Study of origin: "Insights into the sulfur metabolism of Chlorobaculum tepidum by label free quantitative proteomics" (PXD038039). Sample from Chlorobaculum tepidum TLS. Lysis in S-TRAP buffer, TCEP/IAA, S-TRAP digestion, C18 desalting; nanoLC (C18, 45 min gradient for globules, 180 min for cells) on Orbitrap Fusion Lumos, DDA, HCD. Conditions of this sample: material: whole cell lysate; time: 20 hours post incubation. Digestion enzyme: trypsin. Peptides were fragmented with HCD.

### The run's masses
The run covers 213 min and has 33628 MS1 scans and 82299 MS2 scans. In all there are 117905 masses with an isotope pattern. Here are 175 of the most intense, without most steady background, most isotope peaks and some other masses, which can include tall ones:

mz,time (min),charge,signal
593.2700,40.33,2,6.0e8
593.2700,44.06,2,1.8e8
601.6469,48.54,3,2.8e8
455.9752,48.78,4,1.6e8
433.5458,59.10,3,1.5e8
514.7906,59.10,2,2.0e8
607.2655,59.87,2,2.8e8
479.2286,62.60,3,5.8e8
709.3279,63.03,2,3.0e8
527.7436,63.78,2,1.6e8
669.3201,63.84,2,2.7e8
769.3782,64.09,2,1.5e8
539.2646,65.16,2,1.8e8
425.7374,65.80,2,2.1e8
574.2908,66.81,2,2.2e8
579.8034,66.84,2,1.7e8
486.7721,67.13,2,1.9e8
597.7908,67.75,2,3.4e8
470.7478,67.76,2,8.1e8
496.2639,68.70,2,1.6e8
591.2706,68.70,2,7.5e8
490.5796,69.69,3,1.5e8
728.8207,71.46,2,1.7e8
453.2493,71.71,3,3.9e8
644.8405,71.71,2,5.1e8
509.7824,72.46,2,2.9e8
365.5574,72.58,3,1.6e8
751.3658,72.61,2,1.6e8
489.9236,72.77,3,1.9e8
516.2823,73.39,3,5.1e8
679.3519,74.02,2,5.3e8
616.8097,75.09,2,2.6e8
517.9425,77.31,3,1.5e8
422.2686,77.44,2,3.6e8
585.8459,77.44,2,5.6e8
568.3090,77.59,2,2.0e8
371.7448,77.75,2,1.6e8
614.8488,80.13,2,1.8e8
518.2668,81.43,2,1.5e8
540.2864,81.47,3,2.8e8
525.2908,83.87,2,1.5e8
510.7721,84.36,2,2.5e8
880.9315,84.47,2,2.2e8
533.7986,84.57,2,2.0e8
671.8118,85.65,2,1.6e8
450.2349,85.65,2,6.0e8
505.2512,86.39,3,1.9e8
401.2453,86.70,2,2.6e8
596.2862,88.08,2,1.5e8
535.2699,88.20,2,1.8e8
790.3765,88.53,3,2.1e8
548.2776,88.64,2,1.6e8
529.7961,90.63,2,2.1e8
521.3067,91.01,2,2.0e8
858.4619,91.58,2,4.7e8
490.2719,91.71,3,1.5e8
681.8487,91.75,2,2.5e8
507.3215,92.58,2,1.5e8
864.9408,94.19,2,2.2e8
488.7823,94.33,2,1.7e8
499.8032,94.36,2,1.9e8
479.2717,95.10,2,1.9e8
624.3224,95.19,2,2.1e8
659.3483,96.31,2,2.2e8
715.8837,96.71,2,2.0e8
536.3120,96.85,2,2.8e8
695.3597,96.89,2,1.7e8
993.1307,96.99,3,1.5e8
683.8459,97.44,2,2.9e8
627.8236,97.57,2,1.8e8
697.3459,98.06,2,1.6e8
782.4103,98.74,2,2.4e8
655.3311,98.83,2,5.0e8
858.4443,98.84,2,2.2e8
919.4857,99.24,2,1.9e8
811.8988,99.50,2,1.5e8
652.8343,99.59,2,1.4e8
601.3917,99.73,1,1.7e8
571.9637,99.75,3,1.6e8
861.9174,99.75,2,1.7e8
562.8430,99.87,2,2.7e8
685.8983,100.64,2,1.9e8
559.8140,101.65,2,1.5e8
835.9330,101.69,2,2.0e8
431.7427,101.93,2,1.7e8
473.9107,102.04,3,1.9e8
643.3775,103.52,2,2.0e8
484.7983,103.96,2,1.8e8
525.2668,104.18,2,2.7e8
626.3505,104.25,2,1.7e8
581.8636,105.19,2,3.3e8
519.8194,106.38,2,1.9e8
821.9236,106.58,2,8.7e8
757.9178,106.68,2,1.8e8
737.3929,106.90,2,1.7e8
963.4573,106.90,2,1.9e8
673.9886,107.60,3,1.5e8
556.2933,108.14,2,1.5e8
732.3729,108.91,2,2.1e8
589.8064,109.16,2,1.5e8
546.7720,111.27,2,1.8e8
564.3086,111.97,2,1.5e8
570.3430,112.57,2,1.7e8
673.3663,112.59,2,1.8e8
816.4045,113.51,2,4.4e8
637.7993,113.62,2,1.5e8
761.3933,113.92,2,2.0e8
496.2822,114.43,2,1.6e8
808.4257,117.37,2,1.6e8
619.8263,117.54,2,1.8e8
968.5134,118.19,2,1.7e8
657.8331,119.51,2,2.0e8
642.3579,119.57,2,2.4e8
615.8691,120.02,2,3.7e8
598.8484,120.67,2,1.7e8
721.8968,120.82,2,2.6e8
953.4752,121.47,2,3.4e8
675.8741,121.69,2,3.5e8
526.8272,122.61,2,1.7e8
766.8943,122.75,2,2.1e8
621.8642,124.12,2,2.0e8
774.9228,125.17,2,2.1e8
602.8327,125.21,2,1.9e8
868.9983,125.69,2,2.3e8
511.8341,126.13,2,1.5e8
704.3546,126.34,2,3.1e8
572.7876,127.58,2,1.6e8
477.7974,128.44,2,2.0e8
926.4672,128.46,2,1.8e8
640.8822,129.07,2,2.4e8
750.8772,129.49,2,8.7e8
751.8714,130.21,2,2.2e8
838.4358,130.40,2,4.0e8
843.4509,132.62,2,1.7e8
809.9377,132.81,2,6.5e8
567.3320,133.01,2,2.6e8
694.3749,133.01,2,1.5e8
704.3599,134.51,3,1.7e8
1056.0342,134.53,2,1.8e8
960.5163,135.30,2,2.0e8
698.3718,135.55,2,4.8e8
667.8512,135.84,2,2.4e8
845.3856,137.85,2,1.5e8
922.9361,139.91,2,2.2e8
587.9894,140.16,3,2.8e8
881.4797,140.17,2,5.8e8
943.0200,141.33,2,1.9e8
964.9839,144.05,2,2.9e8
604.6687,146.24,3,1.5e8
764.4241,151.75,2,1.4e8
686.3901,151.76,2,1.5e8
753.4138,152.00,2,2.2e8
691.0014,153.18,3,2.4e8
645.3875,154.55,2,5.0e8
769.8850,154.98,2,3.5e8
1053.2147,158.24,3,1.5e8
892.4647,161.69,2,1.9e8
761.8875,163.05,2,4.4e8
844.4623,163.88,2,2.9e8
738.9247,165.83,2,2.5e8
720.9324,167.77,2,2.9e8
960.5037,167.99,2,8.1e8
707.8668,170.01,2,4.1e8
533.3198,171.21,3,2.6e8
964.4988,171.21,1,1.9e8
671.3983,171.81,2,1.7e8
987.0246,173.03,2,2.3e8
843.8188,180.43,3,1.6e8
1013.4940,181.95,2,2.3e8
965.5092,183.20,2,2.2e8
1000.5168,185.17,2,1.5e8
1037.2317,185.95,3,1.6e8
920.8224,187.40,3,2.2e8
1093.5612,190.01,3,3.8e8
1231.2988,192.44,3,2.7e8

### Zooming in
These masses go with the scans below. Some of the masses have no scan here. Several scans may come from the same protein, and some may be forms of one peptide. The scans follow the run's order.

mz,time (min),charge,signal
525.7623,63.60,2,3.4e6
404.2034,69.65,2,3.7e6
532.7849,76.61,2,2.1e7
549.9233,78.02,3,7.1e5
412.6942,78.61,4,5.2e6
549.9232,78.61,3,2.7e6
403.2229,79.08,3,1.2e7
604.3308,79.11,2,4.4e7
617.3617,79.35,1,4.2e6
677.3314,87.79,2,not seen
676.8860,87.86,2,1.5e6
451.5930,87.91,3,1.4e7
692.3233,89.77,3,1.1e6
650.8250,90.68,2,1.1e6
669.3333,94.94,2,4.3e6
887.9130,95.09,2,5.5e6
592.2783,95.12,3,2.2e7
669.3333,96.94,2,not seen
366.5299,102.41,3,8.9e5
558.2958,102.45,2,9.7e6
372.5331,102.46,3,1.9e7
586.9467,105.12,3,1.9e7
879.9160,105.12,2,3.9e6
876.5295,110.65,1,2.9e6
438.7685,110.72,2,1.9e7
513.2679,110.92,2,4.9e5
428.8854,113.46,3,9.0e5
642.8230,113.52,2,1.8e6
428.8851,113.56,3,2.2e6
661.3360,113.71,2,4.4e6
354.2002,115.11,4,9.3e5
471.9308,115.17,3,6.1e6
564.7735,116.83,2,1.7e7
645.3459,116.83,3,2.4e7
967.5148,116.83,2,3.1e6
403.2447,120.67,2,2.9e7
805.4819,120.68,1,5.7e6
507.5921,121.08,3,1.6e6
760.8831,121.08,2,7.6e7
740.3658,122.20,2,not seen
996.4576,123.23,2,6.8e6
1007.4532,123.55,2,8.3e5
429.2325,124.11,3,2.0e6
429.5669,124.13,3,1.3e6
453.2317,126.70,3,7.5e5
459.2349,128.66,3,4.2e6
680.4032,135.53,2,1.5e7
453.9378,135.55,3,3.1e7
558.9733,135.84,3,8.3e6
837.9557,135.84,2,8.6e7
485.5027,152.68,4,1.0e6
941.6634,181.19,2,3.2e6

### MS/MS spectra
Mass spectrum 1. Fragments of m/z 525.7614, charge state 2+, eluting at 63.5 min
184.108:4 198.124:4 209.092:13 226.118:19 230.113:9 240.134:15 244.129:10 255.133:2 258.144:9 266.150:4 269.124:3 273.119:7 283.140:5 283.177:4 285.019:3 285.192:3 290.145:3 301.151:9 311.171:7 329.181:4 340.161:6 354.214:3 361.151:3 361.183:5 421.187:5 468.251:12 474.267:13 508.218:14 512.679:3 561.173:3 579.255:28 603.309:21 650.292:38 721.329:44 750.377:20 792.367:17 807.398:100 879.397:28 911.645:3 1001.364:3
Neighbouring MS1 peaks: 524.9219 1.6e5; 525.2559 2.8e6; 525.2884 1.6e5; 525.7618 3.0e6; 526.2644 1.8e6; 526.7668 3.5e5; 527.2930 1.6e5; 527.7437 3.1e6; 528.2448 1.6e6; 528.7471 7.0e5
Fragment annotation: 226.118 is b2-H2O; 244.129 is b2; 273.119 is y2-NH3; 283.140 is b3-H2O; 290.145 is y2; 301.151 is b3; 361.183 is y3; 468.251 is y8++; 474.267 is y4; 603.309 is y5; 750.377 is y6; 807.398 is y7
Top candidate: DKGFELADR 90%
From: Translation initiation factor IF-3 (infC, Q8KAM9)
Probably co-isolated: GLSAAAASMDR (2+), giving 258.144 is b3; 329.181 is b4; 421.187 is y3; 508.218 is y4; 579.255 is y5; 650.292 is y6; 721.329 is y7; 792.367 is y8; 879.397 is y9

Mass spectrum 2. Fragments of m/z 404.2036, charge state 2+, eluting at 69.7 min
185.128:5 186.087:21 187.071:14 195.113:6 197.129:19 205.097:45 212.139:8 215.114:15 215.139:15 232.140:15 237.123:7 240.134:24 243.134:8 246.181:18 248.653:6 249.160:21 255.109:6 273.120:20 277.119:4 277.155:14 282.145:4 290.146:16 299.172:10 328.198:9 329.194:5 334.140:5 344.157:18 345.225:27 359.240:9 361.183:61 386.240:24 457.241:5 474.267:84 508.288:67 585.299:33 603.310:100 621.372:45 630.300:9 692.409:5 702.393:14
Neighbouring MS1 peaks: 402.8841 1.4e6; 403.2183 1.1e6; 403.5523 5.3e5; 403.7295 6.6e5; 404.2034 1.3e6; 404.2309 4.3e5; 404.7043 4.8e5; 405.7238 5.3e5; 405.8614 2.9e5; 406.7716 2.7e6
Compared with scan 1, the neutral mass is about 243.12 Da lighter. The peaks in common include that scan's y2, y3, y4 and y5.
Fragment annotation: 185.128 is internal LA; 187.071 is internal AD; 205.097 is b2; 215.139 is internal EL-CO; 243.134 is internal EL; 273.120 is y2-NH3; 277.119 is internal FE; 290.146 is y2; 334.140 is b3; 344.157 is y3-NH3; 361.183 is y3; 457.241 is y4-NH3; 474.267 is y4; 585.299 is y5-H2O; 603.310 is y5
Top candidate: GFELADR 99%
From: Translation initiation factor IF-3 (infC, Q8KAM9)
Probably co-isolated: NALYLGR (2+), giving 186.087 is b2; 232.140 is y2; 299.172 is b3; 345.225 is y3; 508.288 is y4; 621.372 is y5; 692.409 is y6

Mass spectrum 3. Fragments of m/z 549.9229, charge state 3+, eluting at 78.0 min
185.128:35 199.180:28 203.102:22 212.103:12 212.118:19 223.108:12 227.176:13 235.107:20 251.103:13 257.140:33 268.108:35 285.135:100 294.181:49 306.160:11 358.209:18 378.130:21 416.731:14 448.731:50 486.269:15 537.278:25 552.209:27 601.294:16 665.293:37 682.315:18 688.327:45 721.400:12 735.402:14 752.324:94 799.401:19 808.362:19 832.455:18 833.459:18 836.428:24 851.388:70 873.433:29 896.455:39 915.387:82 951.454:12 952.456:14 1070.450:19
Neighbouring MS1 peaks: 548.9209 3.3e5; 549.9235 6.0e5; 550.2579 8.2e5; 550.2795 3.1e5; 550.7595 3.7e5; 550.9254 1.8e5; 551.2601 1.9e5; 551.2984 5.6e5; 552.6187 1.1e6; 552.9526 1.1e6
Fragment annotation: 257.140 is a2; 285.135 is b2; 294.181 is y2; 682.315 is y11++; 808.362 is y6
Top candidate: FHPNTDKHDFDFK 90%
From: Translation initiation factor IF-3 (infC, Q8KAM9)
Probably co-isolated: FDDAIQAYR (2+), giving 378.130 is b3; 537.278 is y4; 721.400 is y6; 836.428 is y7; 951.454 is y8

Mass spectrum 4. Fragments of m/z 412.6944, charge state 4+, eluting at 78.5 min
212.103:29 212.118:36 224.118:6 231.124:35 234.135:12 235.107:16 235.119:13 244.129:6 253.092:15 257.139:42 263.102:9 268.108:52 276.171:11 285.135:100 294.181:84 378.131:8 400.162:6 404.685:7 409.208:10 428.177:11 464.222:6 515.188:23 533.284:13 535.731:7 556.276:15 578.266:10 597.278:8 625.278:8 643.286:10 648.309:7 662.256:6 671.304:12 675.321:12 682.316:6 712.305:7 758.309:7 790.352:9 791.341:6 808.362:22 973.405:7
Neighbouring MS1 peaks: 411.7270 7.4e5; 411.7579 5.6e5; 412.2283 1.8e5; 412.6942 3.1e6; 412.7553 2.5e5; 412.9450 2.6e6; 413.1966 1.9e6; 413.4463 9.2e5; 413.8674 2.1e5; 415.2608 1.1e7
The same neutral mass as scan 3, in a different charge state. The peaks in common include that scan's b2, y2, y6 and y11++.
Fragment annotation: 212.103 is internal PN; 235.107 is internal DF-CO; 235.119 is internal HP; 244.129 is internal DK; 253.092 is internal HD; 257.139 is a2; 263.102 is internal DF; 276.171 is y2-H2O; 285.135 is b2; 294.181 is y2; 378.131 is internal DFD; 400.162 is internal HDF; 404.685 is y6++; 409.208 is y3; 428.177 is internal PNTD; 515.188 is internal HDFD; 556.276 is y4; 597.278 is b5; 625.278 is y10-NH3++; 671.304 is y5; 682.316 is y11++; 712.305 is b6; 790.352 is y6-H2O; 791.341 is y6-NH3; 808.362 is y6
Top candidate: FHPNTDKHDFDFK 99%
From: Translation initiation factor IF-3 (infC, Q8KAM9)

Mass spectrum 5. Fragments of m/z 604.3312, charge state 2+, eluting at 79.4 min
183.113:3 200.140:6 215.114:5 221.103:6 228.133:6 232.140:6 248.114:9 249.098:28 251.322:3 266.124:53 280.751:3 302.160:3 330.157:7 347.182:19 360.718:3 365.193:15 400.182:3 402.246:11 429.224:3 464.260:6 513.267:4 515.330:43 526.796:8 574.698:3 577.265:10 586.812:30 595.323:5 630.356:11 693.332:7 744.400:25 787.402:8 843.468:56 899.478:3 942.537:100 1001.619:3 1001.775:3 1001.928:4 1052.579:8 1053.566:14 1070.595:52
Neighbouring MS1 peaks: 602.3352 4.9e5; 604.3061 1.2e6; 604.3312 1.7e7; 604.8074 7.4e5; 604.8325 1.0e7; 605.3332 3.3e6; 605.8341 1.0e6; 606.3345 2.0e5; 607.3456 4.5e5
Fragment annotation: 200.140 is internal QV-CO; 215.114 is y2-NH3; 228.133 is internal QV; 232.140 is y2; 248.114 is b2-H2O; 249.098 is b2-NH3; 266.124 is b2; 347.182 is b3-H2O; 365.193 is b3; 400.182 is internal NDLG; 402.246 is y4; 464.260 is b4; 515.330 is y5; 526.796 is y10-H2O++; 595.323 is precursor-H2O++; 630.356 is y6; 693.332 is b6; 744.400 is y7; 843.468 is y8; 942.537 is y9; 1052.579 is y10-H2O; 1053.566 is y10-NH3; 1070.595 is y10
Top candidate: HQVVNDLGIGR 99%
From: Thioredoxin peroxidase (CT1492, Q8KCD0)

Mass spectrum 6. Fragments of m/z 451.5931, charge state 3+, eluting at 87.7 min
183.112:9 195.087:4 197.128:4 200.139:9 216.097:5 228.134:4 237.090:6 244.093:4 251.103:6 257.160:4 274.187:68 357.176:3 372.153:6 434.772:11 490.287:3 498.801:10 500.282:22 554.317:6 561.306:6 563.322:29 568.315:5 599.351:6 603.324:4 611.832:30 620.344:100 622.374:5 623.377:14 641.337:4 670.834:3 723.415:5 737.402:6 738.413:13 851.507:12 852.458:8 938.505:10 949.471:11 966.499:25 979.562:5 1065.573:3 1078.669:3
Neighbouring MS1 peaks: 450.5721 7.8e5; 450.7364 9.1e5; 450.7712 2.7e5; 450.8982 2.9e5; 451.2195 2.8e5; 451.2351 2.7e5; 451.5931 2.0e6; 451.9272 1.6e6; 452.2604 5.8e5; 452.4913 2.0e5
Fragment annotation: 197.128 is internal VP; 200.139 is a2; 216.097 is internal NE-CO; 228.134 is b2; 244.093 is internal NE; 257.160 is y2-NH3; 274.187 is y2; 357.176 is b3; 372.153 is internal NEQ; 434.772 is y7++; 490.287 is y8-NH3++; 498.801 is y8++; 500.282 is y4; 554.317 is y9-H2O++; 563.322 is y9++; 599.351 is y5; 611.832 is y10-NH3++; 620.344 is y10++; 851.507 is y7-NH3; 979.562 is y8-NH3
Top candidate: INEQIRVPEVR 99%
From: Translation initiation factor IF-3 (infC, Q8KAM9)

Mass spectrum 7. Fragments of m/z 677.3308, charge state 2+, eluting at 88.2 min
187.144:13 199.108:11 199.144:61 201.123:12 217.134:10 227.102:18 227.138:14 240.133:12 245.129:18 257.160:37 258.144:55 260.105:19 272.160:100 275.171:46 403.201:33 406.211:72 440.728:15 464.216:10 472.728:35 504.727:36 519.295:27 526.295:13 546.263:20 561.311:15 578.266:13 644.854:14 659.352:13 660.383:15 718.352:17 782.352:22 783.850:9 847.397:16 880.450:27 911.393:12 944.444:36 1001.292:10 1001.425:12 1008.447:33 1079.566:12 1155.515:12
Fragment annotation: 199.144 is b2; 472.728 is y9-CH4SO++; 504.727 is y9++; 546.263 is y10-CH4SO++; 578.266 is y10++; 718.352 is y7-CH4SO; 782.352 is y7; 847.397 is y8-CH4SO; 911.393 is y8; 944.444 is y9-CH4SO; 1008.447 is y9; 1155.515 is y10
Top candidate: VVFPEGGM(ox)QVM(ox)K 90%
From: Translation initiation factor IF-3 (infC, Q8KAM9)

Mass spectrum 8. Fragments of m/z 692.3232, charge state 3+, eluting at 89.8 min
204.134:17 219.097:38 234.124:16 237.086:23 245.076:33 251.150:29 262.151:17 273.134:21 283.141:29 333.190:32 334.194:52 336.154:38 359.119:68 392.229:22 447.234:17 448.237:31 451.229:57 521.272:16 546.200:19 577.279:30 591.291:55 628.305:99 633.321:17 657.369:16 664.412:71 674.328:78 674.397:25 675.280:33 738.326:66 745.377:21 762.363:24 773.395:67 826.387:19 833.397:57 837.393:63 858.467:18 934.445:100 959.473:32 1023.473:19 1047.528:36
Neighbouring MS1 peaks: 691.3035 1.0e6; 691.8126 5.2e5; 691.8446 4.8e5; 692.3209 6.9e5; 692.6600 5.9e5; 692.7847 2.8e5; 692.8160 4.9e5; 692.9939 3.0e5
Fragment annotation: 219.097 is y2; 283.141 is b3-H2O; 837.393 is y14++
Top candidate: GDKTM(ox)KPTDEGLKEYFAE 60%
From: Thioredoxin peroxidase (CT1492, Q8KCD0), if the peptide is right

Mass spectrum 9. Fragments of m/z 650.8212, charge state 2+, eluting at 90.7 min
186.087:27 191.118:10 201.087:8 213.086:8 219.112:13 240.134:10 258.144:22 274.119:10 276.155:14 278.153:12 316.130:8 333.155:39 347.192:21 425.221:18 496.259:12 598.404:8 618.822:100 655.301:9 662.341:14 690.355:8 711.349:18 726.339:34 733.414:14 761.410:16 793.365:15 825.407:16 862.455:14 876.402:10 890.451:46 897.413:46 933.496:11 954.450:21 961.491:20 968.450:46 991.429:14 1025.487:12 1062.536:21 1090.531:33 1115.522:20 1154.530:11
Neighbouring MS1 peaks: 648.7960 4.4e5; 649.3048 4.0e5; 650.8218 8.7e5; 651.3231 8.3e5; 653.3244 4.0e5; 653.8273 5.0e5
Fragment annotation: 258.144 is y2-H2O; 276.155 is y2; 347.192 is y3; 618.822 is precursor-CH4SO++; 655.301 is b5; 662.341 is b6-CH4SO; 726.339 is b6; 761.410 is b7-CH4SO; 825.407 is b7; 890.451 is b8-CH4SO; 954.450 is b8; 961.491 is b9-CH4SO; 1025.487 is b9; 1090.531 is b10-CH4SO; 1154.530 is b10
Top candidate: RM(ox)FGFAVEAEK 99%
From: Rubrerythrin (CT1327, Q8KCT4)
Probably co-isolated: NAFAGESQAFMK (2+), giving 186.087 is b2; 278.153 is y2; 333.155 is b3; 425.221 is y3; 496.259 is y4; 711.349 is y6; 897.413 is y8; 968.450 is y9; 1115.522 is y10

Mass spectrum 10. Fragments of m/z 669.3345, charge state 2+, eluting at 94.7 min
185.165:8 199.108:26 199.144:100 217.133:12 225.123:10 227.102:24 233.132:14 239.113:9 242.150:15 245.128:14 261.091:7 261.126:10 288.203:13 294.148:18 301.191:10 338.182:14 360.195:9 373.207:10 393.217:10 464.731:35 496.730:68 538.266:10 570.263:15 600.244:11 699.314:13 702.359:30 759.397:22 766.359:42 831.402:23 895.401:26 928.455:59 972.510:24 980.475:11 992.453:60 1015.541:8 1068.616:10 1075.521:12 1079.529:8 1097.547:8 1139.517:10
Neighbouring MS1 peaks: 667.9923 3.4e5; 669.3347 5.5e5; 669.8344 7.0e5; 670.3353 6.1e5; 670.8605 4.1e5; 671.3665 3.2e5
Compared with scan 7, the neutral mass is about 15.99 Da lighter. Shared peaks include scan 7's b2. Moved by the same mass, divided by the ion's charge: that scan's y7 to 766.359, y8 to 895.401, y9 to 992.453, y9++ to 496.730, y10 to 1139.517.
Fragment annotation: 199.108 is internal PE-CO; 199.144 is b2; 217.133 is internal FP-CO; 227.102 is internal PE; 245.128 is internal FP; 294.148 is y2; 393.217 is y3; 464.731 is y9-CH4SO++; 496.730 is y9++; 538.266 is y10-CH4SO++; 570.263 is y10++; 600.244 is internal PEGGMQ; 702.359 is y7-CH4SO; 766.359 is y7; 831.402 is y8-CH4SO; 895.401 is y8; 928.455 is y9-CH4SO; 992.453 is y9; 1075.521 is y10-CH4SO; 1139.517 is y10
Top candidate: VVFPEGGMQVM(ox)K 95%
From: Translation initiation factor IF-3 (infC, Q8KAM9)

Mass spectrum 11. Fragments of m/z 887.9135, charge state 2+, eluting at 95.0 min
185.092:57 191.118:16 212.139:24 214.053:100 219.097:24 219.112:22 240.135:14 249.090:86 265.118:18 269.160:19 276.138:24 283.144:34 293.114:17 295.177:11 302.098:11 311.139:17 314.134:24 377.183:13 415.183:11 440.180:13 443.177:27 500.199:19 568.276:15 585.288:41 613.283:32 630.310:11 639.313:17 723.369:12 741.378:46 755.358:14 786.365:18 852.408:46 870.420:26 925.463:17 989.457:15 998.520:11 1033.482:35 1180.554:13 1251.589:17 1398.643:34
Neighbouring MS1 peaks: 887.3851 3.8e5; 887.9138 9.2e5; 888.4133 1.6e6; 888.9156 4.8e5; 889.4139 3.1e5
Fragment annotation: 185.092 is b2-CH4SO; 219.097 is y2; 249.090 is b2; 302.098 is internal DEG; 314.134 is internal PTD; 377.183 is b3; 415.183 is internal DEGL; 440.180 is internal EYF; 443.177 is internal PTDE; 500.199 is internal PTDEG; 568.276 is internal KEYF; 613.283 is internal PTDEGL; 755.358 is y13-NH3++; 786.365 is y6; 925.463 is b9-CH4SO; 989.457 is b9; 1398.643 is y12
Top candidate: TM(ox)KPTDEGLKEYFAE 90%
From: Thioredoxin peroxidase (CT1492, Q8KCD0)

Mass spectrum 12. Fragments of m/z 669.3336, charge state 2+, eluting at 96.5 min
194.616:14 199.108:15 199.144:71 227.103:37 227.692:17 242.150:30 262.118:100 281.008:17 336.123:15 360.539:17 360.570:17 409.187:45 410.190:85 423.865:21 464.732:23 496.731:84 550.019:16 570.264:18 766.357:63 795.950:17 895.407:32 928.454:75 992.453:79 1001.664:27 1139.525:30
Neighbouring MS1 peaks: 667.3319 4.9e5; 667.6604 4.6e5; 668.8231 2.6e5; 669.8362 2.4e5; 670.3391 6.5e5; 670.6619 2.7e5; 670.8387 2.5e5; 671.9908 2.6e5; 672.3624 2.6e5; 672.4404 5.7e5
Fragment annotation: 199.144 is b2; 464.732 is y9-CH4SO++; 496.731 is y9++; 570.264 is y10++; 766.357 is y7; 895.407 is y8; 928.454 is y9-CH4SO; 992.453 is y9; 1139.525 is y10
Top candidate: VVFPEGGM(ox)QVMK 50%; else VVFPEGGMQVM(ox)K 40%
Positional isomers that this scan does not fully resolve.
From: Translation initiation factor IF-3 (infC, Q8KAM9)

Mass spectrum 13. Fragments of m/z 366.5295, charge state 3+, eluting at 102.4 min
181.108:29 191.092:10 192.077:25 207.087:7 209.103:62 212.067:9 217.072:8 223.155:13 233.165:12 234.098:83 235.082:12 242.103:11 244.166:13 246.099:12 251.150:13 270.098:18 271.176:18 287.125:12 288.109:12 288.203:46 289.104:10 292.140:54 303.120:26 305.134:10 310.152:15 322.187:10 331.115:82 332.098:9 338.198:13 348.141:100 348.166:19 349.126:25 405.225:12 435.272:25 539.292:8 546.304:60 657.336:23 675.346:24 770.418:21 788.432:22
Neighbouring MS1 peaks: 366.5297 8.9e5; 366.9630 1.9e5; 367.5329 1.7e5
Fragment annotation: 271.176 is y2-NH3; 288.203 is y2; 292.140 is b3-H2O; 310.152 is b3; 322.187 is internal AHL; 405.225 is b4-H2O; 435.272 is y3; 546.304 is y4; 657.336 is y5-H2O; 675.346 is y5; 770.418 is y6-H2O; 788.432 is y6
Top candidate: TAHLEE(-h2o)FLR 85%; else TAHLE(-h2o)EFLR 5%
Positional isomers that this scan does not fully resolve.
From: Translation initiation factor IF-3 (infC, Q8KAM9)

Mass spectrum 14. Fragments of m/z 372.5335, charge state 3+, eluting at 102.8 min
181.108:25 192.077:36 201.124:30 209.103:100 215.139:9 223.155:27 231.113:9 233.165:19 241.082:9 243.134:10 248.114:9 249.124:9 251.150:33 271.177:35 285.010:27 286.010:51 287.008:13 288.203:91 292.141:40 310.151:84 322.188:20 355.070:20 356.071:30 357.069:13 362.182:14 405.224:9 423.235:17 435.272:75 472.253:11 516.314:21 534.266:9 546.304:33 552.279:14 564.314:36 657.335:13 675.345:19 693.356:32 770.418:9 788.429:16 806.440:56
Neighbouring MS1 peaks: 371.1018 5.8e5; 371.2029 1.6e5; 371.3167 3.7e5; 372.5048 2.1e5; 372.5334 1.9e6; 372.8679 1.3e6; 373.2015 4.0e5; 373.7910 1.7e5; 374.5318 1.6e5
Compared with scan 13, this peptide measures about 18.01 Da heavier. Shared peaks include scan 13's b3, y2 and y3. Shifted by that mass: that scan's y4 to 564.314, y5 to 693.356, y6 to 806.440.
Fragment annotation: 181.108 is internal AH-CO; 209.103 is internal AH; 215.139 is internal LE-CO; 223.155 is internal HL-CO; 243.134 is internal LE; 251.150 is internal HL; 271.177 is y2-NH3; 288.203 is y2; 292.141 is b3-H2O; 310.151 is b3; 322.188 is internal AHL; 405.224 is b4-H2O; 423.235 is b4; 435.272 is y3; 472.253 is y7++; 534.266 is b5-H2O; 546.304 is y4-H2O; 552.279 is b5; 564.314 is y4; 675.345 is y5-H2O; 693.356 is y5; 788.429 is y6-H2O; 806.440 is y6
Top candidate: TAHLEEFLR 99%
From: Translation initiation factor IF-3 (infC, Q8KAM9)

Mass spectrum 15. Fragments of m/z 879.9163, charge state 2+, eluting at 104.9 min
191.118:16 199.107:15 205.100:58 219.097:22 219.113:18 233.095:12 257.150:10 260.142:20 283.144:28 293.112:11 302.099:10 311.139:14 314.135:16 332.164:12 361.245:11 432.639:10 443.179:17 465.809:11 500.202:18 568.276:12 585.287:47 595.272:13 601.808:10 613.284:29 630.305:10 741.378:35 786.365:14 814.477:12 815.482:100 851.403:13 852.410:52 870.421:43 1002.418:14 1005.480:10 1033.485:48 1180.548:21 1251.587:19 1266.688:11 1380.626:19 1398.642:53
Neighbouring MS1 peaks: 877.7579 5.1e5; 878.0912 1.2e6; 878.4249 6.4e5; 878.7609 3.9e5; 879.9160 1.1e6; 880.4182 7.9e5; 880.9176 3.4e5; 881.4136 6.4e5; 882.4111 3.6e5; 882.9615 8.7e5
Compared with scan 11, the neutral mass is about 15.99 Da lighter. Recurring here: scan 11's y2, y6 and y12. Shifted by that mass: scan 11's b2 to 233.095.
Fragment annotation: 205.100 is a2; 219.097 is y2; 233.095 is b2; 786.365 is y6; 1380.626 is y12-H2O; 1398.642 is y12
Top candidate: TMKPTDEGLKEYFAE 90%
From: Thioredoxin peroxidase (CT1492, Q8KCD0)

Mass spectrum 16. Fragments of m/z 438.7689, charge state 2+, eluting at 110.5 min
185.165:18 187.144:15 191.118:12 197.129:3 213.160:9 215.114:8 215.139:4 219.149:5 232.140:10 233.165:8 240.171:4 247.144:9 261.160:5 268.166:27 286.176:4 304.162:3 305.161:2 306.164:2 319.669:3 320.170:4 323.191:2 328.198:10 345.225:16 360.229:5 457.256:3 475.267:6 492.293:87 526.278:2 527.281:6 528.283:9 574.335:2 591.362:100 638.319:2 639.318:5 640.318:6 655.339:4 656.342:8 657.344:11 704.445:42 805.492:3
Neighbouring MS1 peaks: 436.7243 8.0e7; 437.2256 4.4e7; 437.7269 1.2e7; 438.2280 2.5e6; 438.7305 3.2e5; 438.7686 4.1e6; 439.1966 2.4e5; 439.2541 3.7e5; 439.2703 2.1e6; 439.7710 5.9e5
Fragment annotation: 185.165 is internal IV-CO; 187.144 is internal TI-CO; 197.129 is internal TI-H2O; 213.160 is internal IV; 215.114 is y2-NH3; 215.139 is internal TI; 219.149 is internal VF-CO; 232.140 is y2; 233.165 is internal FL-CO; 247.144 is internal VF; 261.160 is internal FL; 268.166 is b3-H2O; 286.176 is b3; 328.198 is y3-NH3; 345.225 is y3; 360.229 is internal IVF; 475.267 is y4-NH3; 492.293 is y4; 574.335 is y5-NH3; 591.362 is y5; 704.445 is y6; 805.492 is y7
Top candidate: ATIVFLGR 99%
From: Translation initiation factor IF-3 (infC, Q8KAM9)

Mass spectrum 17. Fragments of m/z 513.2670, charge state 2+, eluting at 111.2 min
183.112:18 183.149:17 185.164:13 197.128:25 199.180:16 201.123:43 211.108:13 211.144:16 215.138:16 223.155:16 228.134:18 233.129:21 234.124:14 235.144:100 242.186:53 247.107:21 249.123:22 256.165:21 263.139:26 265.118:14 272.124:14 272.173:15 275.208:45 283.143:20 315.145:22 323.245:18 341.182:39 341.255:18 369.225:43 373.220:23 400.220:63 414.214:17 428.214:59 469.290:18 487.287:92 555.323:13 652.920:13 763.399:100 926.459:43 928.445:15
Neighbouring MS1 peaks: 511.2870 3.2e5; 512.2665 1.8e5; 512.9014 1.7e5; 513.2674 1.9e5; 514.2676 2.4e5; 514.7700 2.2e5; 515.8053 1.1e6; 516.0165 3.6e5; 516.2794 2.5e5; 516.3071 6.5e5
Fragment annotation: 235.144 is a2; 263.139 is b2; 275.208 is y2; 341.182 is internal PDK; 487.287 is y4; 763.399 is y6; 926.459 is y7
Top candidate: VYFEPDKK 95%
From: Translation initiation factor IF-3 (infC, Q8KAM9)

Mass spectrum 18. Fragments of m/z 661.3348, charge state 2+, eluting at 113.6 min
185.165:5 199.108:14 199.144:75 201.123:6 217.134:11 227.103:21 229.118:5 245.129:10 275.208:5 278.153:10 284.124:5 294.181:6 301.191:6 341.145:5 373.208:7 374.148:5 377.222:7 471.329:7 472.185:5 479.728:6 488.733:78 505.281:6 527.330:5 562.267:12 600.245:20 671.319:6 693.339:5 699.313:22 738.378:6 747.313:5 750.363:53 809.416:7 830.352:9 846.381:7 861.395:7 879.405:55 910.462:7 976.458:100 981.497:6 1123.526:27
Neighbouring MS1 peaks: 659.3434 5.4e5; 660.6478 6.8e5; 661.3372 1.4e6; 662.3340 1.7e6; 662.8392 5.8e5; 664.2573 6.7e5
Compared with scan 10, the neutral mass is about 16.00 Da lighter. Recurring here: scan 10's b2. Moved by the same mass: scan 10's y2 to 278.153, y3 to 377.222, y7 to 750.363, y8 to 879.405, y9 to 976.458.
Fragment annotation: 199.108 is internal PE-CO; 199.144 is b2; 217.134 is internal FP-CO; 227.103 is internal PE; 245.129 is internal FP; 278.153 is y2; 284.124 is internal PEG; 341.145 is internal PEGG; 374.148 is internal GGMQ; 377.222 is y3; 472.185 is internal PEGGM; 479.728 is y9-H2O++; 488.733 is y9++; 505.281 is y4; 562.267 is y10++; 600.245 is internal PEGGMQ; 693.339 is y6; 750.363 is y7; 861.395 is y8-H2O; 879.405 is y8; 976.458 is y9; 1123.526 is y10
Top candidate: VVFPEGGMQVMK 99%
From: Translation initiation factor IF-3 (infC, Q8KAM9)

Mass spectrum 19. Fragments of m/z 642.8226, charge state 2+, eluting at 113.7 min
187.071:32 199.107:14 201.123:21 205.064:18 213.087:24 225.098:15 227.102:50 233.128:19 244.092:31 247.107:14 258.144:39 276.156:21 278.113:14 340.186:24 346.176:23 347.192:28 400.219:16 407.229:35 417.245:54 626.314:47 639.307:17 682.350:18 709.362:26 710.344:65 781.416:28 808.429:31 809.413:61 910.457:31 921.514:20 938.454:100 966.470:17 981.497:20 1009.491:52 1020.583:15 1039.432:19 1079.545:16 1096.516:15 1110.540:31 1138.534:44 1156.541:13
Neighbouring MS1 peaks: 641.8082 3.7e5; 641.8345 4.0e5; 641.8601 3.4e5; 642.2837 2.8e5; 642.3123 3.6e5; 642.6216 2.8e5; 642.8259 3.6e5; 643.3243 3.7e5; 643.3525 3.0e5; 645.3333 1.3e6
Compared with scan 9, the neutral mass is about 16.00 Da lighter. The peaks in common include that scan's y2 and y3. Moved by the same mass: scan 9's b5 to 639.307, b6 to 710.344, b7 to 809.413, b8 to 938.454, b9 to 1009.491.
Fragment annotation: 258.144 is y2-H2O; 276.156 is y2; 347.192 is y3; 639.307 is b5; 682.350 is a6; 710.344 is b6; 781.416 is a7; 809.413 is b7; 910.457 is a8; 938.454 is b8; 981.497 is a9; 1009.491 is b9; 1110.540 is a10; 1138.534 is b10
Top candidate: RMFGFAVEAEK 99%
From: Rubrerythrin (CT1327, Q8KCT4)

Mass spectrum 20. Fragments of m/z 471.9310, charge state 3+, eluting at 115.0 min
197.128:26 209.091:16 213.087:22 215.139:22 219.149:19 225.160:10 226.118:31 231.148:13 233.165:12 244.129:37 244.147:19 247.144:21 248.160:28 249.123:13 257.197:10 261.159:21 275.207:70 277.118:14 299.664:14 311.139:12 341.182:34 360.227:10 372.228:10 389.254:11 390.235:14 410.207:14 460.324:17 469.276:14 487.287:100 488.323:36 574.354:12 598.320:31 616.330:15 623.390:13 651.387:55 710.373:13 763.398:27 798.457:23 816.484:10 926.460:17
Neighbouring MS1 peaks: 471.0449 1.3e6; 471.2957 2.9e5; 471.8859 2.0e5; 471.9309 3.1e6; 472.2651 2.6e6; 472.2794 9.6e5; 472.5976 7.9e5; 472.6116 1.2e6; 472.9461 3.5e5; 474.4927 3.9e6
Relative to scan 17, this peptide measures about 388.25 Da heavier. The peaks in common include scan 17's y2, y4, y6 and y7. Shifted by that mass: scan 17's b2 to 651.387 (b5 here).
Fragment annotation: 213.087 is internal PD; 219.149 is internal FV-CO; 225.160 is b2-NH3; 233.165 is internal LF-CO; 244.129 is internal DK; 244.147 is y4++; 247.144 is internal FV; 249.123 is internal FE-CO; 257.197 is y2-H2O; 261.159 is internal LF; 275.207 is y2; 277.118 is internal FE; 299.664 is y5-H2O++; 311.139 is internal YF; 341.182 is internal PDK; 360.227 is internal LFV; 372.228 is b3-NH3; 389.254 is b3; 390.235 is y3; 410.207 is internal FVY; 460.324 is a4; 469.276 is y4-H2O; 487.287 is y4; 488.323 is b4; 598.320 is y5-H2O; 616.330 is y5; 623.390 is a5; 651.387 is b5; 763.398 is y6; 798.457 is b6; 926.460 is y7
Top candidate: KLFVYFEPDKK 99%
From: Translation initiation factor IF-3 (infC, Q8KAM9)

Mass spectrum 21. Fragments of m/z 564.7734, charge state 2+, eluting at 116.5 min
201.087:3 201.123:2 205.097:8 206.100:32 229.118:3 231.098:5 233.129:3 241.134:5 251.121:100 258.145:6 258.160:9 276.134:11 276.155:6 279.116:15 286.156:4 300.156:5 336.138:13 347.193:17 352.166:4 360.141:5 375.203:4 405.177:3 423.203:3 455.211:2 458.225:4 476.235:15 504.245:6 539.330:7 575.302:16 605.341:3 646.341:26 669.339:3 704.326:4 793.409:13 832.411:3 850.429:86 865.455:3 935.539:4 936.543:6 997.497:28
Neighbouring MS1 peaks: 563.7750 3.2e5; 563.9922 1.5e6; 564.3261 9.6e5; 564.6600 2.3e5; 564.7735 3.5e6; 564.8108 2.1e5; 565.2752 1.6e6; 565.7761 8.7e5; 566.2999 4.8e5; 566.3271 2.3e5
Fragment annotation: 201.087 is internal EA; 201.123 is internal VE-CO; 205.097 is internal FG; 229.118 is internal VE; 251.121 is a2; 258.145 is y2-H2O; 276.134 is internal GFA; 276.155 is y2; 279.116 is b2; 300.156 is internal AVE; 336.138 is b3; 347.193 is y3; 352.166 is internal FGF; 375.203 is internal GFAV; 423.203 is internal FGFA; 458.225 is y4-H2O; 476.235 is y4; 575.302 is y5; 646.341 is y6; 793.409 is y7; 850.429 is y8; 997.497 is y9
Top candidate: MFGFAVEAEK 99%
From: Rubrerythrin (CT1327, Q8KCT4)

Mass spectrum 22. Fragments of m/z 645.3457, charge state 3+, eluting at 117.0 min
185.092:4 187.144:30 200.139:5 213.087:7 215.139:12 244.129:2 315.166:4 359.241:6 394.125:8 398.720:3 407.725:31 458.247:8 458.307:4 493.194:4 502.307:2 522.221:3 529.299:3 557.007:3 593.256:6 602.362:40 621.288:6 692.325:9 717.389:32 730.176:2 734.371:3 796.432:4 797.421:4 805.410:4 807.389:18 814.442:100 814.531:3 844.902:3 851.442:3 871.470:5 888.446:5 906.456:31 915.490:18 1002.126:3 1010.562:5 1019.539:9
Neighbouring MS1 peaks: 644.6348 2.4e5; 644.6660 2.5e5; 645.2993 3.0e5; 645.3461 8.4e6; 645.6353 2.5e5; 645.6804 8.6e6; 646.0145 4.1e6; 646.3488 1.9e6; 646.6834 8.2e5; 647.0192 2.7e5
Fragment annotation: 185.092 is internal PD-CO; 187.144 is a2; 200.139 is internal AK; 213.087 is internal PD; 215.139 is b2; 244.129 is internal KD; 315.166 is internal AKD; 359.241 is y3; 394.125 is internal DYD; 398.720 is y8-H2O++; 407.725 is y8++; 458.247 is y9++; 458.307 is y4; 493.194 is internal DYDV; 522.221 is internal KDYD; 529.299 is b5; 602.362 is y6; 717.389 is y7; 796.432 is y8-H2O; 797.421 is y8-NH3; 807.389 is b7; 814.442 is y8; 851.442 is y16-H2O++; 888.446 is b8-H2O; 906.456 is b8; 915.490 is y9; 1010.562 is y10-H2O; 1019.539 is b9
Top candidate: TIAKDYDVLTPDGSVALR 99%
From: Thioredoxin peroxidase (CT1492, Q8KCD0)

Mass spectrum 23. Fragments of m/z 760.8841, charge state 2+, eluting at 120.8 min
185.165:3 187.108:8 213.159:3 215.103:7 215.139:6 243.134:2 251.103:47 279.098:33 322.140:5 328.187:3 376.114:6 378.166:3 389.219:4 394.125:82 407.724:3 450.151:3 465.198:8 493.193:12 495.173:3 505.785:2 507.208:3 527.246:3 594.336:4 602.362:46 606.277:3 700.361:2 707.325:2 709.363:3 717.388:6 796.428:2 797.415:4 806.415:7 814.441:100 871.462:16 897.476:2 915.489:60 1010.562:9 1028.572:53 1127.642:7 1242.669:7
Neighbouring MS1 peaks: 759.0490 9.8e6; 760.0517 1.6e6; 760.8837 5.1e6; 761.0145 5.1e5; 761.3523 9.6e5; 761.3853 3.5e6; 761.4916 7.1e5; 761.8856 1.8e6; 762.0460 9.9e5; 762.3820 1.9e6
Relative to scan 22, this peptide measures about 413.26 Da lighter. Recurring here: that scan's y6, y7, y8, y8++ and y9. Moved by the same mass: that scan's b7 to 394.125 (b3 here), b8 to 493.193 (b4 here), b9 to 606.277 (b5 here).
Fragment annotation: 185.165 is internal VL-CO; 187.108 is internal SV; 213.159 is internal VL; 215.103 is internal DV; 215.139 is internal LT; 251.103 is a2; 279.098 is b2; 328.187 is internal DVL; 376.114 is b3-H2O; 378.166 is internal YDV; 394.125 is b3; 407.724 is y8++; 465.198 is a4; 493.193 is b4; 505.785 is y10-H2O++; 527.246 is internal PDGSVA; 602.362 is y6; 606.277 is b5; 700.361 is y7-NH3; 707.325 is b6; 717.388 is y7; 796.428 is y8-H2O; 797.415 is y8-NH3; 814.441 is y8; 897.476 is y9-H2O; 915.489 is y9; 1010.562 is y10-H2O; 1028.572 is y10; 1127.642 is y11; 1242.669 is y12
Top candidate: DYDVLTPDGSVALR 99%
From: Thioredoxin peroxidase (CT1492, Q8KCD0)

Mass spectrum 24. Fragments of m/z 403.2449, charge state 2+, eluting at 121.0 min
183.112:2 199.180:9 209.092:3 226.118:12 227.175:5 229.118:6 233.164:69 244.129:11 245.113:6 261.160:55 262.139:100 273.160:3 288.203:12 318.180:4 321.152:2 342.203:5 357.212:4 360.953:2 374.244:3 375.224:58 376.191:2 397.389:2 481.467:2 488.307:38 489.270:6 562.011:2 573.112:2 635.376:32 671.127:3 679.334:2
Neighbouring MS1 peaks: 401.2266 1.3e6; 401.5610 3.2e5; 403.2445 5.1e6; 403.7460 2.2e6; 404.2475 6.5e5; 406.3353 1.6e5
Fragment annotation: 199.180 is internal LI-CO; 227.175 is internal LI; 229.118 is internal ID; 233.164 is internal LF-CO; 244.129 is y2-H2O; 245.113 is y2-NH3; 261.160 is internal LF; 262.139 is y2; 318.180 is b3; 342.203 is internal LID; 357.212 is y3-H2O; 374.244 is internal LFL; 375.224 is y3; 488.307 is y4; 489.270 is internal FLID; 635.376 is y5
Top candidate: GLFLIDK 99%
From: Thioredoxin peroxidase (CT1492, Q8KCD0)

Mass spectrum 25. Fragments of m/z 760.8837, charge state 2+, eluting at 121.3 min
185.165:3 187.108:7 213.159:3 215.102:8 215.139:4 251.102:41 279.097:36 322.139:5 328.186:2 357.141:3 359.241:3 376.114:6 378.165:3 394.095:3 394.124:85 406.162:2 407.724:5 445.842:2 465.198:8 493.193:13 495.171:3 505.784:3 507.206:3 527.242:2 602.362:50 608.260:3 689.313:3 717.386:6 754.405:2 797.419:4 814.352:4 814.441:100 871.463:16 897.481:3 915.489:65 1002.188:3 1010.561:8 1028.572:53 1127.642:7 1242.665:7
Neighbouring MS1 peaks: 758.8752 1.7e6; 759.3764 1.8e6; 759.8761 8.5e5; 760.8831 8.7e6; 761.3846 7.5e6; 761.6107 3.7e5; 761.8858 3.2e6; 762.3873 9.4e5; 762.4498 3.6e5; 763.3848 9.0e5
Same precursor as scan 23. Shared peaks include scan 23's y6, y7, y8, y8++, y9, y10, y11 and y12.
Fragment annotation: 185.165 is internal VL-CO; 187.108 is internal SV; 213.159 is internal VL; 215.102 is internal DV; 215.139 is internal LT; 251.102 is a2; 279.097 is b2; 328.186 is internal DVL; 357.141 is internal PDGS; 359.241 is y3; 376.114 is b3-H2O; 378.165 is internal YDV; 394.124 is b3; 407.724 is y8++; 465.198 is a4; 493.193 is b4; 505.784 is y10-H2O++; 527.242 is internal PDGSVA; 602.362 is y6; 689.313 is b6-H2O; 717.386 is y7; 797.419 is y8-NH3; 814.441 is y8; 897.481 is y9-H2O; 915.489 is y9; 1010.561 is y10-H2O; 1028.572 is y10; 1127.642 is y11; 1242.665 is y12
Top candidate: DYDVLTPDGSVALR 99%
From: Thioredoxin peroxidase (CT1492, Q8KCD0)

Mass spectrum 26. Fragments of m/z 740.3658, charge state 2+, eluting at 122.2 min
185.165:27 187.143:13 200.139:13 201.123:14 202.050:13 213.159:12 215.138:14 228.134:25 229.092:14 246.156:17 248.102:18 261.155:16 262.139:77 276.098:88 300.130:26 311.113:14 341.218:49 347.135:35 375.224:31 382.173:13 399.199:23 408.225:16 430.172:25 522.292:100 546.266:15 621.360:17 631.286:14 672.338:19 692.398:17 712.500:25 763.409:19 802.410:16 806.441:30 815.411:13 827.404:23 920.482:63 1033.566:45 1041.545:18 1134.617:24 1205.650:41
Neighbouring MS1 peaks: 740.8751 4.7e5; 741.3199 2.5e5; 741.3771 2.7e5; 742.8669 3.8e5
Fragment annotation: no ion series assigned
Top candidate: unassigned

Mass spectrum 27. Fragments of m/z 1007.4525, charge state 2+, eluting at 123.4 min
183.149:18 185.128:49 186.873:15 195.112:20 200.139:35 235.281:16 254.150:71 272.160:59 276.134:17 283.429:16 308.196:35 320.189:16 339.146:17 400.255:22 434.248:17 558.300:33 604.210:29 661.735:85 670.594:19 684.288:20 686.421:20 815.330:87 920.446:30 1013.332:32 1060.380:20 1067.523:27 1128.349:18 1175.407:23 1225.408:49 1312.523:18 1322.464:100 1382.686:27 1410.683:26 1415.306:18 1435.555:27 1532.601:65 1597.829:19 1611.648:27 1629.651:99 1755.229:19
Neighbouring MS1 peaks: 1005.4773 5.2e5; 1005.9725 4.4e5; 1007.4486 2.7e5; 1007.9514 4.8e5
Fragment annotation: 185.128 is b2; 195.112 is internal PP; 254.150 is b3-H2O; 272.160 is b3; 308.196 is internal LPP; 604.210 is y5; 1013.332 is y9; 1128.349 is y10; 1225.408 is y11; 1322.464 is y12; 1382.686 is a14; 1410.683 is b14; 1435.555 is y13; 1532.601 is y14; 1611.648 is y15-H2O; 1629.651 is y15
Top candidate: IASLPPLPPDNSGEPEDDE and a sodium ion in place of a proton (+21.982 Da), position not fixed by the fragments 90%
From: Translation initiation factor IF-3 (infC, Q8KAM9)

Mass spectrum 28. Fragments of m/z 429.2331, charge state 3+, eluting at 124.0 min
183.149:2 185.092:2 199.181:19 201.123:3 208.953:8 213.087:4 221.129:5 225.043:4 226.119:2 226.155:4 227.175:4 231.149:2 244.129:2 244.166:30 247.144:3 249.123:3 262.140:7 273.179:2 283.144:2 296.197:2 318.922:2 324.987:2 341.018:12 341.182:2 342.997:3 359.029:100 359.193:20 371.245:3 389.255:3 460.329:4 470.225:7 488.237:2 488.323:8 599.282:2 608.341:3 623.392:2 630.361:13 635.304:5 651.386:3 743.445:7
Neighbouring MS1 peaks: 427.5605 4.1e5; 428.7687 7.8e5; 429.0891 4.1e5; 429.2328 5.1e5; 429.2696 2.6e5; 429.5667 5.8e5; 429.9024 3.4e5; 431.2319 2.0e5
Relative to scan 20, the neutral mass is about 128.09 Da lighter. Recurring here: that scan's b3, b4 and b5. Shifted by that mass: scan 20's y3 to 262.140 (y2 here), y4 to 359.193 (y3 here), y5 to 488.237 (y4 here), y6 to 635.304 (y5 here).
Fragment annotation: 244.129 is y2-H2O; 262.140 is y2; 341.182 is y3-H2O; 359.193 is y3; 371.245 is b3-H2O; 389.255 is b3; 460.329 is a4; 470.225 is y4-H2O; 488.237 is y4; 488.323 is b4; 623.392 is a5; 635.304 is y5; 651.386 is b5
Top candidate: KLFVYFEPDK 99%
From: Translation initiation factor IF-3 (infC, Q8KAM9)

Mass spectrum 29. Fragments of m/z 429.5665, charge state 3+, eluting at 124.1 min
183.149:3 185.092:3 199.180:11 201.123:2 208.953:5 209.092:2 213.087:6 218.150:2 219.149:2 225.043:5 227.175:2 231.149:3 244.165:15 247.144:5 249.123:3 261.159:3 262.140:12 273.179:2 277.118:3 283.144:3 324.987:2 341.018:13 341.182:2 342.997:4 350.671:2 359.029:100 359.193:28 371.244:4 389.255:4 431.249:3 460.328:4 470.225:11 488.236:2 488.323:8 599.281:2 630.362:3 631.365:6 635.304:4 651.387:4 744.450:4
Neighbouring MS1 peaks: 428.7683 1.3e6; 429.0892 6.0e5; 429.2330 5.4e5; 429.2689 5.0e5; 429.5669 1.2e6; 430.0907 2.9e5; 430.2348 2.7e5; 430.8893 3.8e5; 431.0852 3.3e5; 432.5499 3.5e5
Fragment annotation: 262.140 is y2; 341.182 is y3-H2O; 359.193 is y3; 371.244 is b3-H2O; 389.255 is b3; 460.328 is a4; 470.225 is y4-H2O; 488.236 is y4; 488.323 is b4; 635.304 is y5; 651.387 is b5
Top candidate: KLFVYFEPDK as its M+1 isotope 99%
From: Translation initiation factor IF-3 (infC, Q8KAM9)

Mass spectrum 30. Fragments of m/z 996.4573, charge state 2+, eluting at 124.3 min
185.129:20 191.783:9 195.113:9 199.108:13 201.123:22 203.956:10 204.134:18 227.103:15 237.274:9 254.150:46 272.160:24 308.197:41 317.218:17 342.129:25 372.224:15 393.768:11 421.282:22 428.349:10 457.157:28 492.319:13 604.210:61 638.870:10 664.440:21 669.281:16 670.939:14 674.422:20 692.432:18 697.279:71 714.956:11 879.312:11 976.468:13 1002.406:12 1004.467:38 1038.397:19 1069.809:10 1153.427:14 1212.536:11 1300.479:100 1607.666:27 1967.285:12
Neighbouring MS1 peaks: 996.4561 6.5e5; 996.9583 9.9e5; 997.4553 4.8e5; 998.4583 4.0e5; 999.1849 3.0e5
Relative to scan 27, the neutral mass is about 21.99 Da lighter. Recurring here: that scan's b2, b3 and y5. Moved by the same mass: that scan's y12 to 1300.479, y15 to 1607.666.
Fragment annotation: 185.129 is b2; 254.150 is b3-H2O; 272.160 is b3; 308.197 is internal LPP; 342.129 is internal PED; 421.282 is internal LPPL; 457.157 is internal PEDD; 604.210 is y5; 664.440 is a7; 674.422 is b7-H2O; 692.432 is b7; 1300.479 is y12; 1607.666 is y15
Top candidate: IASLPPLPPDNSGEPEDDE 90%
From: Translation initiation factor IF-3 (infC, Q8KAM9)

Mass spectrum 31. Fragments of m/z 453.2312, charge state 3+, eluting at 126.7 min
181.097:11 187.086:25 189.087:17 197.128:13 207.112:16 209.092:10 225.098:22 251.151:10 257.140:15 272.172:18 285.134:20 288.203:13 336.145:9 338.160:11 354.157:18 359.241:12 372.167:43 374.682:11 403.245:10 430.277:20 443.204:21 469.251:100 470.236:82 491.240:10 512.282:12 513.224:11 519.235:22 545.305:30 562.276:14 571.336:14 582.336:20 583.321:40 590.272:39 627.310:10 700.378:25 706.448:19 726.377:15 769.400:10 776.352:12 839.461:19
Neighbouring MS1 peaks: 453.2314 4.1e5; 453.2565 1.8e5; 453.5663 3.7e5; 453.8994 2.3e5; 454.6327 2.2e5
Fragment annotation: 207.112 is a2; 272.172 is y2; 354.157 is b3-H2O; 372.167 is b3; 443.204 is internal SHFA; 469.251 is y4; 491.240 is a4; 519.235 is b4; 562.276 is a5; 582.336 is y5; 590.272 is b5; 776.352 is b6; 839.461 is y7
Top candidate: FSHFAWLNT(-h2o)PR 85%
From: Thioredoxin peroxidase (CT1492, Q8KCD0)

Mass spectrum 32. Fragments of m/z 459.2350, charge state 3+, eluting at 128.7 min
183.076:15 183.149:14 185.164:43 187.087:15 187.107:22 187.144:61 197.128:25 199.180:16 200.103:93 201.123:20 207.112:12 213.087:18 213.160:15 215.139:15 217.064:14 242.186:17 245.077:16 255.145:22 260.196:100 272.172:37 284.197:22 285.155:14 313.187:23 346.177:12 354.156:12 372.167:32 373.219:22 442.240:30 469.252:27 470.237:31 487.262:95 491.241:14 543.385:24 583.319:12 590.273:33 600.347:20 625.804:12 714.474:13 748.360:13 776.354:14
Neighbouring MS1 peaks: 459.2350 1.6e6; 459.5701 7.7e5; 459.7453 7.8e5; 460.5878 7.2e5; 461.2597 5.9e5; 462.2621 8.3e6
Relative to scan 31, this peptide measures about 18.01 Da heavier. The peaks in common include that scan's b3, b5, b6 and y2. Shifted by that mass: scan 31's y4 to 487.262, y5 to 600.347.
Fragment annotation: 207.112 is a2; 255.145 is y2-NH3; 272.172 is y2; 354.156 is b3-H2O; 372.167 is b3; 373.219 is y3; 469.252 is y4-H2O; 470.237 is y4-NH3; 487.262 is y4; 583.319 is y5-NH3; 590.273 is b5; 600.347 is y5; 748.360 is a6; 776.354 is b6
Top candidate: FSHFAWLNTPR 99%
From: Thioredoxin peroxidase (CT1492, Q8KCD0)

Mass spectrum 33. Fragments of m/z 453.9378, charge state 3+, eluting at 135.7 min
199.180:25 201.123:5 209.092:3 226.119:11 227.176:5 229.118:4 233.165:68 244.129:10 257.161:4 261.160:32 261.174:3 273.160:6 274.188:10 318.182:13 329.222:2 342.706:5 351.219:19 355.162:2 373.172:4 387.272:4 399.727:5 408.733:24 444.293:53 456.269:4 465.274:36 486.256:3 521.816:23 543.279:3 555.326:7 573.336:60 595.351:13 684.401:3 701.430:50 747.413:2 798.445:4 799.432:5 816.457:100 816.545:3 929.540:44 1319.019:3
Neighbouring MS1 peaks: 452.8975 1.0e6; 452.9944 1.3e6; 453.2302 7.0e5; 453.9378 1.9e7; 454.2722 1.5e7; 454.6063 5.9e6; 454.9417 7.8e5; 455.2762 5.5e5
Against scan 24, the neutral mass is about 554.32 Da heavier. Recurring here: scan 24's b3. Shifted by that mass: that scan's y2 to 816.457 (y7 here), y3 to 929.540 (y8 here).
Fragment annotation: 199.180 is internal LI-CO; 201.123 is internal ID-CO; 227.176 is internal LI; 229.118 is internal ID; 233.165 is internal LF-CO; 244.129 is internal DK; 257.161 is y2-NH3; 261.160 is internal LF; 274.188 is y2; 318.182 is b3; 342.706 is y6-NH3++; 351.219 is y6++; 355.162 is internal DKE-H2O; 373.172 is internal DKE; 387.272 is y3; 399.727 is y7-H2O++; 408.733 is y7++; 444.293 is y4; 456.269 is y8-H2O++; 465.274 is y8++; 486.256 is internal IDKE; 521.816 is y9++; 555.326 is y5-H2O; 573.336 is y5; 595.351 is y10++; 684.401 is y6-NH3; 701.430 is y6; 798.445 is y7-H2O; 799.432 is y7-NH3; 816.457 is y7; 929.540 is y8
Top candidate: GLFLIDKEGIVR 99%
From: Thioredoxin peroxidase (CT1492, Q8KCD0)

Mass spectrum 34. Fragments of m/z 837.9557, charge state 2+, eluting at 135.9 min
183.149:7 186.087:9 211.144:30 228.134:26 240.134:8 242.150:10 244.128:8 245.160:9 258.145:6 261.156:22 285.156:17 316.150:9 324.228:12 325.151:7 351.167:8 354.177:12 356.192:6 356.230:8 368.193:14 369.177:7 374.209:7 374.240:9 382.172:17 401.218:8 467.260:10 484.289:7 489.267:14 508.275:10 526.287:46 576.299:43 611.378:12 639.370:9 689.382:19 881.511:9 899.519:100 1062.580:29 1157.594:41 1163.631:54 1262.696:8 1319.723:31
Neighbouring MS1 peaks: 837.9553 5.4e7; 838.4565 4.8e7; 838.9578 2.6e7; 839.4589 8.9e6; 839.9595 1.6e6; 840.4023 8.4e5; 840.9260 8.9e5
Fragment annotation: 183.149 is internal PL-CO; 186.087 is internal QG; 211.144 is internal PL; 228.134 is b3; 240.134 is internal GVT-H2O; 242.150 is internal IQ; 244.128 is y2-NH3; 258.145 is internal GVT; 261.156 is y2; 285.156 is internal QGV; 316.150 is internal ISD; 324.228 is internal PLI; 356.192 is b4; 356.230 is y3-H2O; 374.209 is internal YPL; 374.240 is y3; 489.267 is y4; 526.287 is internal PLISD; 576.299 is y5; 639.370 is internal PLISDI; 689.382 is y6; 881.511 is y8-H2O; 899.519 is y8; 1062.580 is y9; 1163.631 is y10; 1262.696 is y11; 1319.723 is y12
Top candidate: GGIQGVTYPLISDINK 99%
From: Thioredoxin peroxidase (CT1492, Q8KCD0)

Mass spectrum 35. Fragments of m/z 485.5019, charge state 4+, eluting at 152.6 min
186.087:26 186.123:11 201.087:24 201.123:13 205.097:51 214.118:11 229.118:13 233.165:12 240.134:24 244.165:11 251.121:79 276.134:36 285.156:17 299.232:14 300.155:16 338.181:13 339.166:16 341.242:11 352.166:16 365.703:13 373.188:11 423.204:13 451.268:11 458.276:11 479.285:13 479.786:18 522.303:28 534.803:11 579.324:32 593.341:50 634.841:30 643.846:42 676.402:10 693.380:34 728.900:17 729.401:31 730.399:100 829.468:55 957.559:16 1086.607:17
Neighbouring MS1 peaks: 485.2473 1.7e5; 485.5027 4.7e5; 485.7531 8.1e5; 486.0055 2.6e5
Fragment annotation: 201.087 is internal EA; 201.123 is internal VE-CO; 205.097 is internal FG; 229.118 is internal VE; 251.121 is a2; 276.134 is internal GFA; 300.155 is internal AVE; 338.181 is y2; 352.166 is internal FGF; 365.703 is y6++; 423.204 is internal FGFA; 451.268 is y3; 479.285 is y8++; 522.303 is y4; 534.803 is y9-H2O++; 579.324 is y10++; 593.341 is y5; 634.841 is y11-H2O++; 643.846 is y11++; 693.380 is y12++; 728.900 is y13++; 730.399 is y6; 829.468 is y7; 957.559 is y8; 1086.607 is y9
Top candidate: MFGFAVEAEKVHAALYR 99%
From: Rubrerythrin (CT1327, Q8KCT4)

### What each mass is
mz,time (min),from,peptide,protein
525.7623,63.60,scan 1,DKGFELADR,infC
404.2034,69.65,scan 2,GFELADR,infC
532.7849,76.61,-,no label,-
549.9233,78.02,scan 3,FHPNTDKHDFDFK,infC
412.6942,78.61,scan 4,FHPNTDKHDFDFK,infC
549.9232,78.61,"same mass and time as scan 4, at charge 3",FHPNTDKHDFDFK,infC
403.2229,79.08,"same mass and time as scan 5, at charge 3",HQVVNDLGIGR,Thioredoxin peroxidase (Q8KCD0)
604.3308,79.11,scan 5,HQVVNDLGIGR,Thioredoxin peroxidase (Q8KCD0)
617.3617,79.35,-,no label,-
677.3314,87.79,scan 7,VVFPEGGM(ox)QVM(ox)K,infC
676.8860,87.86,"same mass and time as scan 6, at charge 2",INEQIRVPEVR,infC
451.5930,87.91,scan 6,INEQIRVPEVR,infC
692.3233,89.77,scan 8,GDKTM(ox)KPTDEGLKEYFAE (uncertain),"Thioredoxin peroxidase (Q8KCD0), if the peptide is right"
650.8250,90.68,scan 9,RM(ox)FGFAVEAEK,Rubrerythrin (Q8KCT4)
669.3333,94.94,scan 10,VVFPEGGMQVM(ox)K,infC
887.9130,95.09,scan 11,TM(ox)KPTDEGLKEYFAE,Thioredoxin peroxidase (Q8KCD0)
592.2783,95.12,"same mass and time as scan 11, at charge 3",TM(ox)KPTDEGLKEYFAE,Thioredoxin peroxidase (Q8KCD0)
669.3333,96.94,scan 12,VVFPEGGM(ox)QVMK (site uncertain),infC
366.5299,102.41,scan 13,TAHLEE(-h2o)FLR (site uncertain),infC
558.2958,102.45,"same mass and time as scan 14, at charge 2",TAHLEEFLR,infC
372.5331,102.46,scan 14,TAHLEEFLR,infC
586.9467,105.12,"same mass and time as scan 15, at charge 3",TMKPTDEGLKEYFAE,Thioredoxin peroxidase (Q8KCD0)
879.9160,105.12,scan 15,TMKPTDEGLKEYFAE,Thioredoxin peroxidase (Q8KCD0)
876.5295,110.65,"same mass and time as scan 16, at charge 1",ATIVFLGR,infC
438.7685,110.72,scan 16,ATIVFLGR,infC
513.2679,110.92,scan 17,VYFEPDKK,infC
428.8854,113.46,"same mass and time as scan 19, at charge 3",RMFGFAVEAEK,Rubrerythrin (Q8KCT4)
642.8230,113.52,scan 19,RMFGFAVEAEK,Rubrerythrin (Q8KCT4)
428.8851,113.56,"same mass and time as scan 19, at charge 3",RMFGFAVEAEK,Rubrerythrin (Q8KCT4)
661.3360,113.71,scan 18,VVFPEGGMQVMK,infC
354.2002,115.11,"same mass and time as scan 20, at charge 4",KLFVYFEPDKK,infC
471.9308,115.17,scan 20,KLFVYFEPDKK,infC
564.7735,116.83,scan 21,MFGFAVEAEK,Rubrerythrin (Q8KCT4)
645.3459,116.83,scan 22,TIAKDYDVLTPDGSVALR,Thioredoxin peroxidase (Q8KCD0)
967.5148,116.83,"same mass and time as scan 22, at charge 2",TIAKDYDVLTPDGSVALR,Thioredoxin peroxidase (Q8KCD0)
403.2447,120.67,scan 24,GLFLIDK,Thioredoxin peroxidase (Q8KCD0)
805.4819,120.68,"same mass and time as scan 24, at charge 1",GLFLIDK,Thioredoxin peroxidase (Q8KCD0)
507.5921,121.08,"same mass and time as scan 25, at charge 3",DYDVLTPDGSVALR,Thioredoxin peroxidase (Q8KCD0)
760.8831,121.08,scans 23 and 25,DYDVLTPDGSVALR,Thioredoxin peroxidase (Q8KCD0)
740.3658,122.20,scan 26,no label,-
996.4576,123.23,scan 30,IASLPPLPPDNSGEPEDDE,infC
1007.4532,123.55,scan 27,IASLPPLPPDNSGEPEDDE with a sodium ion in place of a proton (+21.982 Da); the site is not settled,infC
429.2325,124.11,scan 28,KLFVYFEPDK,infC
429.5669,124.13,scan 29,KLFVYFEPDK as its M+1 isotope,infC
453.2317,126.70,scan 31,FSHFAWLNT(-h2o)PR,Thioredoxin peroxidase (Q8KCD0)
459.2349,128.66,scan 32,FSHFAWLNTPR,Thioredoxin peroxidase (Q8KCD0)
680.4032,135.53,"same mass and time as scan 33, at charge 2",GLFLIDKEGIVR,Thioredoxin peroxidase (Q8KCD0)
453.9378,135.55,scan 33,GLFLIDKEGIVR,Thioredoxin peroxidase (Q8KCD0)
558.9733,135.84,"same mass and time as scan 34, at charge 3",GGIQGVTYPLISDINK,Thioredoxin peroxidase (Q8KCD0)
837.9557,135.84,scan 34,GGIQGVTYPLISDINK,Thioredoxin peroxidase (Q8KCD0)
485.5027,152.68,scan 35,MFGFAVEAEKVHAALYR,Rubrerythrin (Q8KCT4)
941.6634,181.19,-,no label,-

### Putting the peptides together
- Scans 1, 2, 3, 4, 6, 7, 10, 12, 13, 14, 16, 17, 18, 20, 27, 28, 29 and 30: 11 peptides of Translation initiation factor IF-3 (infC, Q8KAM9). These scans cover residues 18-40, 100-121, 128-135, 141-149, 170-180 and 195-213 of its 213 residues.
- Scans 5, 11, 15, 22, 23, 24, 25, 31, 32, 33 and 34: 8 peptides of Thioredoxin peroxidase (CT1492, Q8KCD0). These scans cover residues 80-90, 93-149 and 181-195 of its 195 residues. Scan 8 may belong here too.
- Scans 9, 19, 21 and 35: 3 peptides of Rubrerythrin (CT1327, Q8KCT4). These scans cover residues 100-117 of its 166 residues.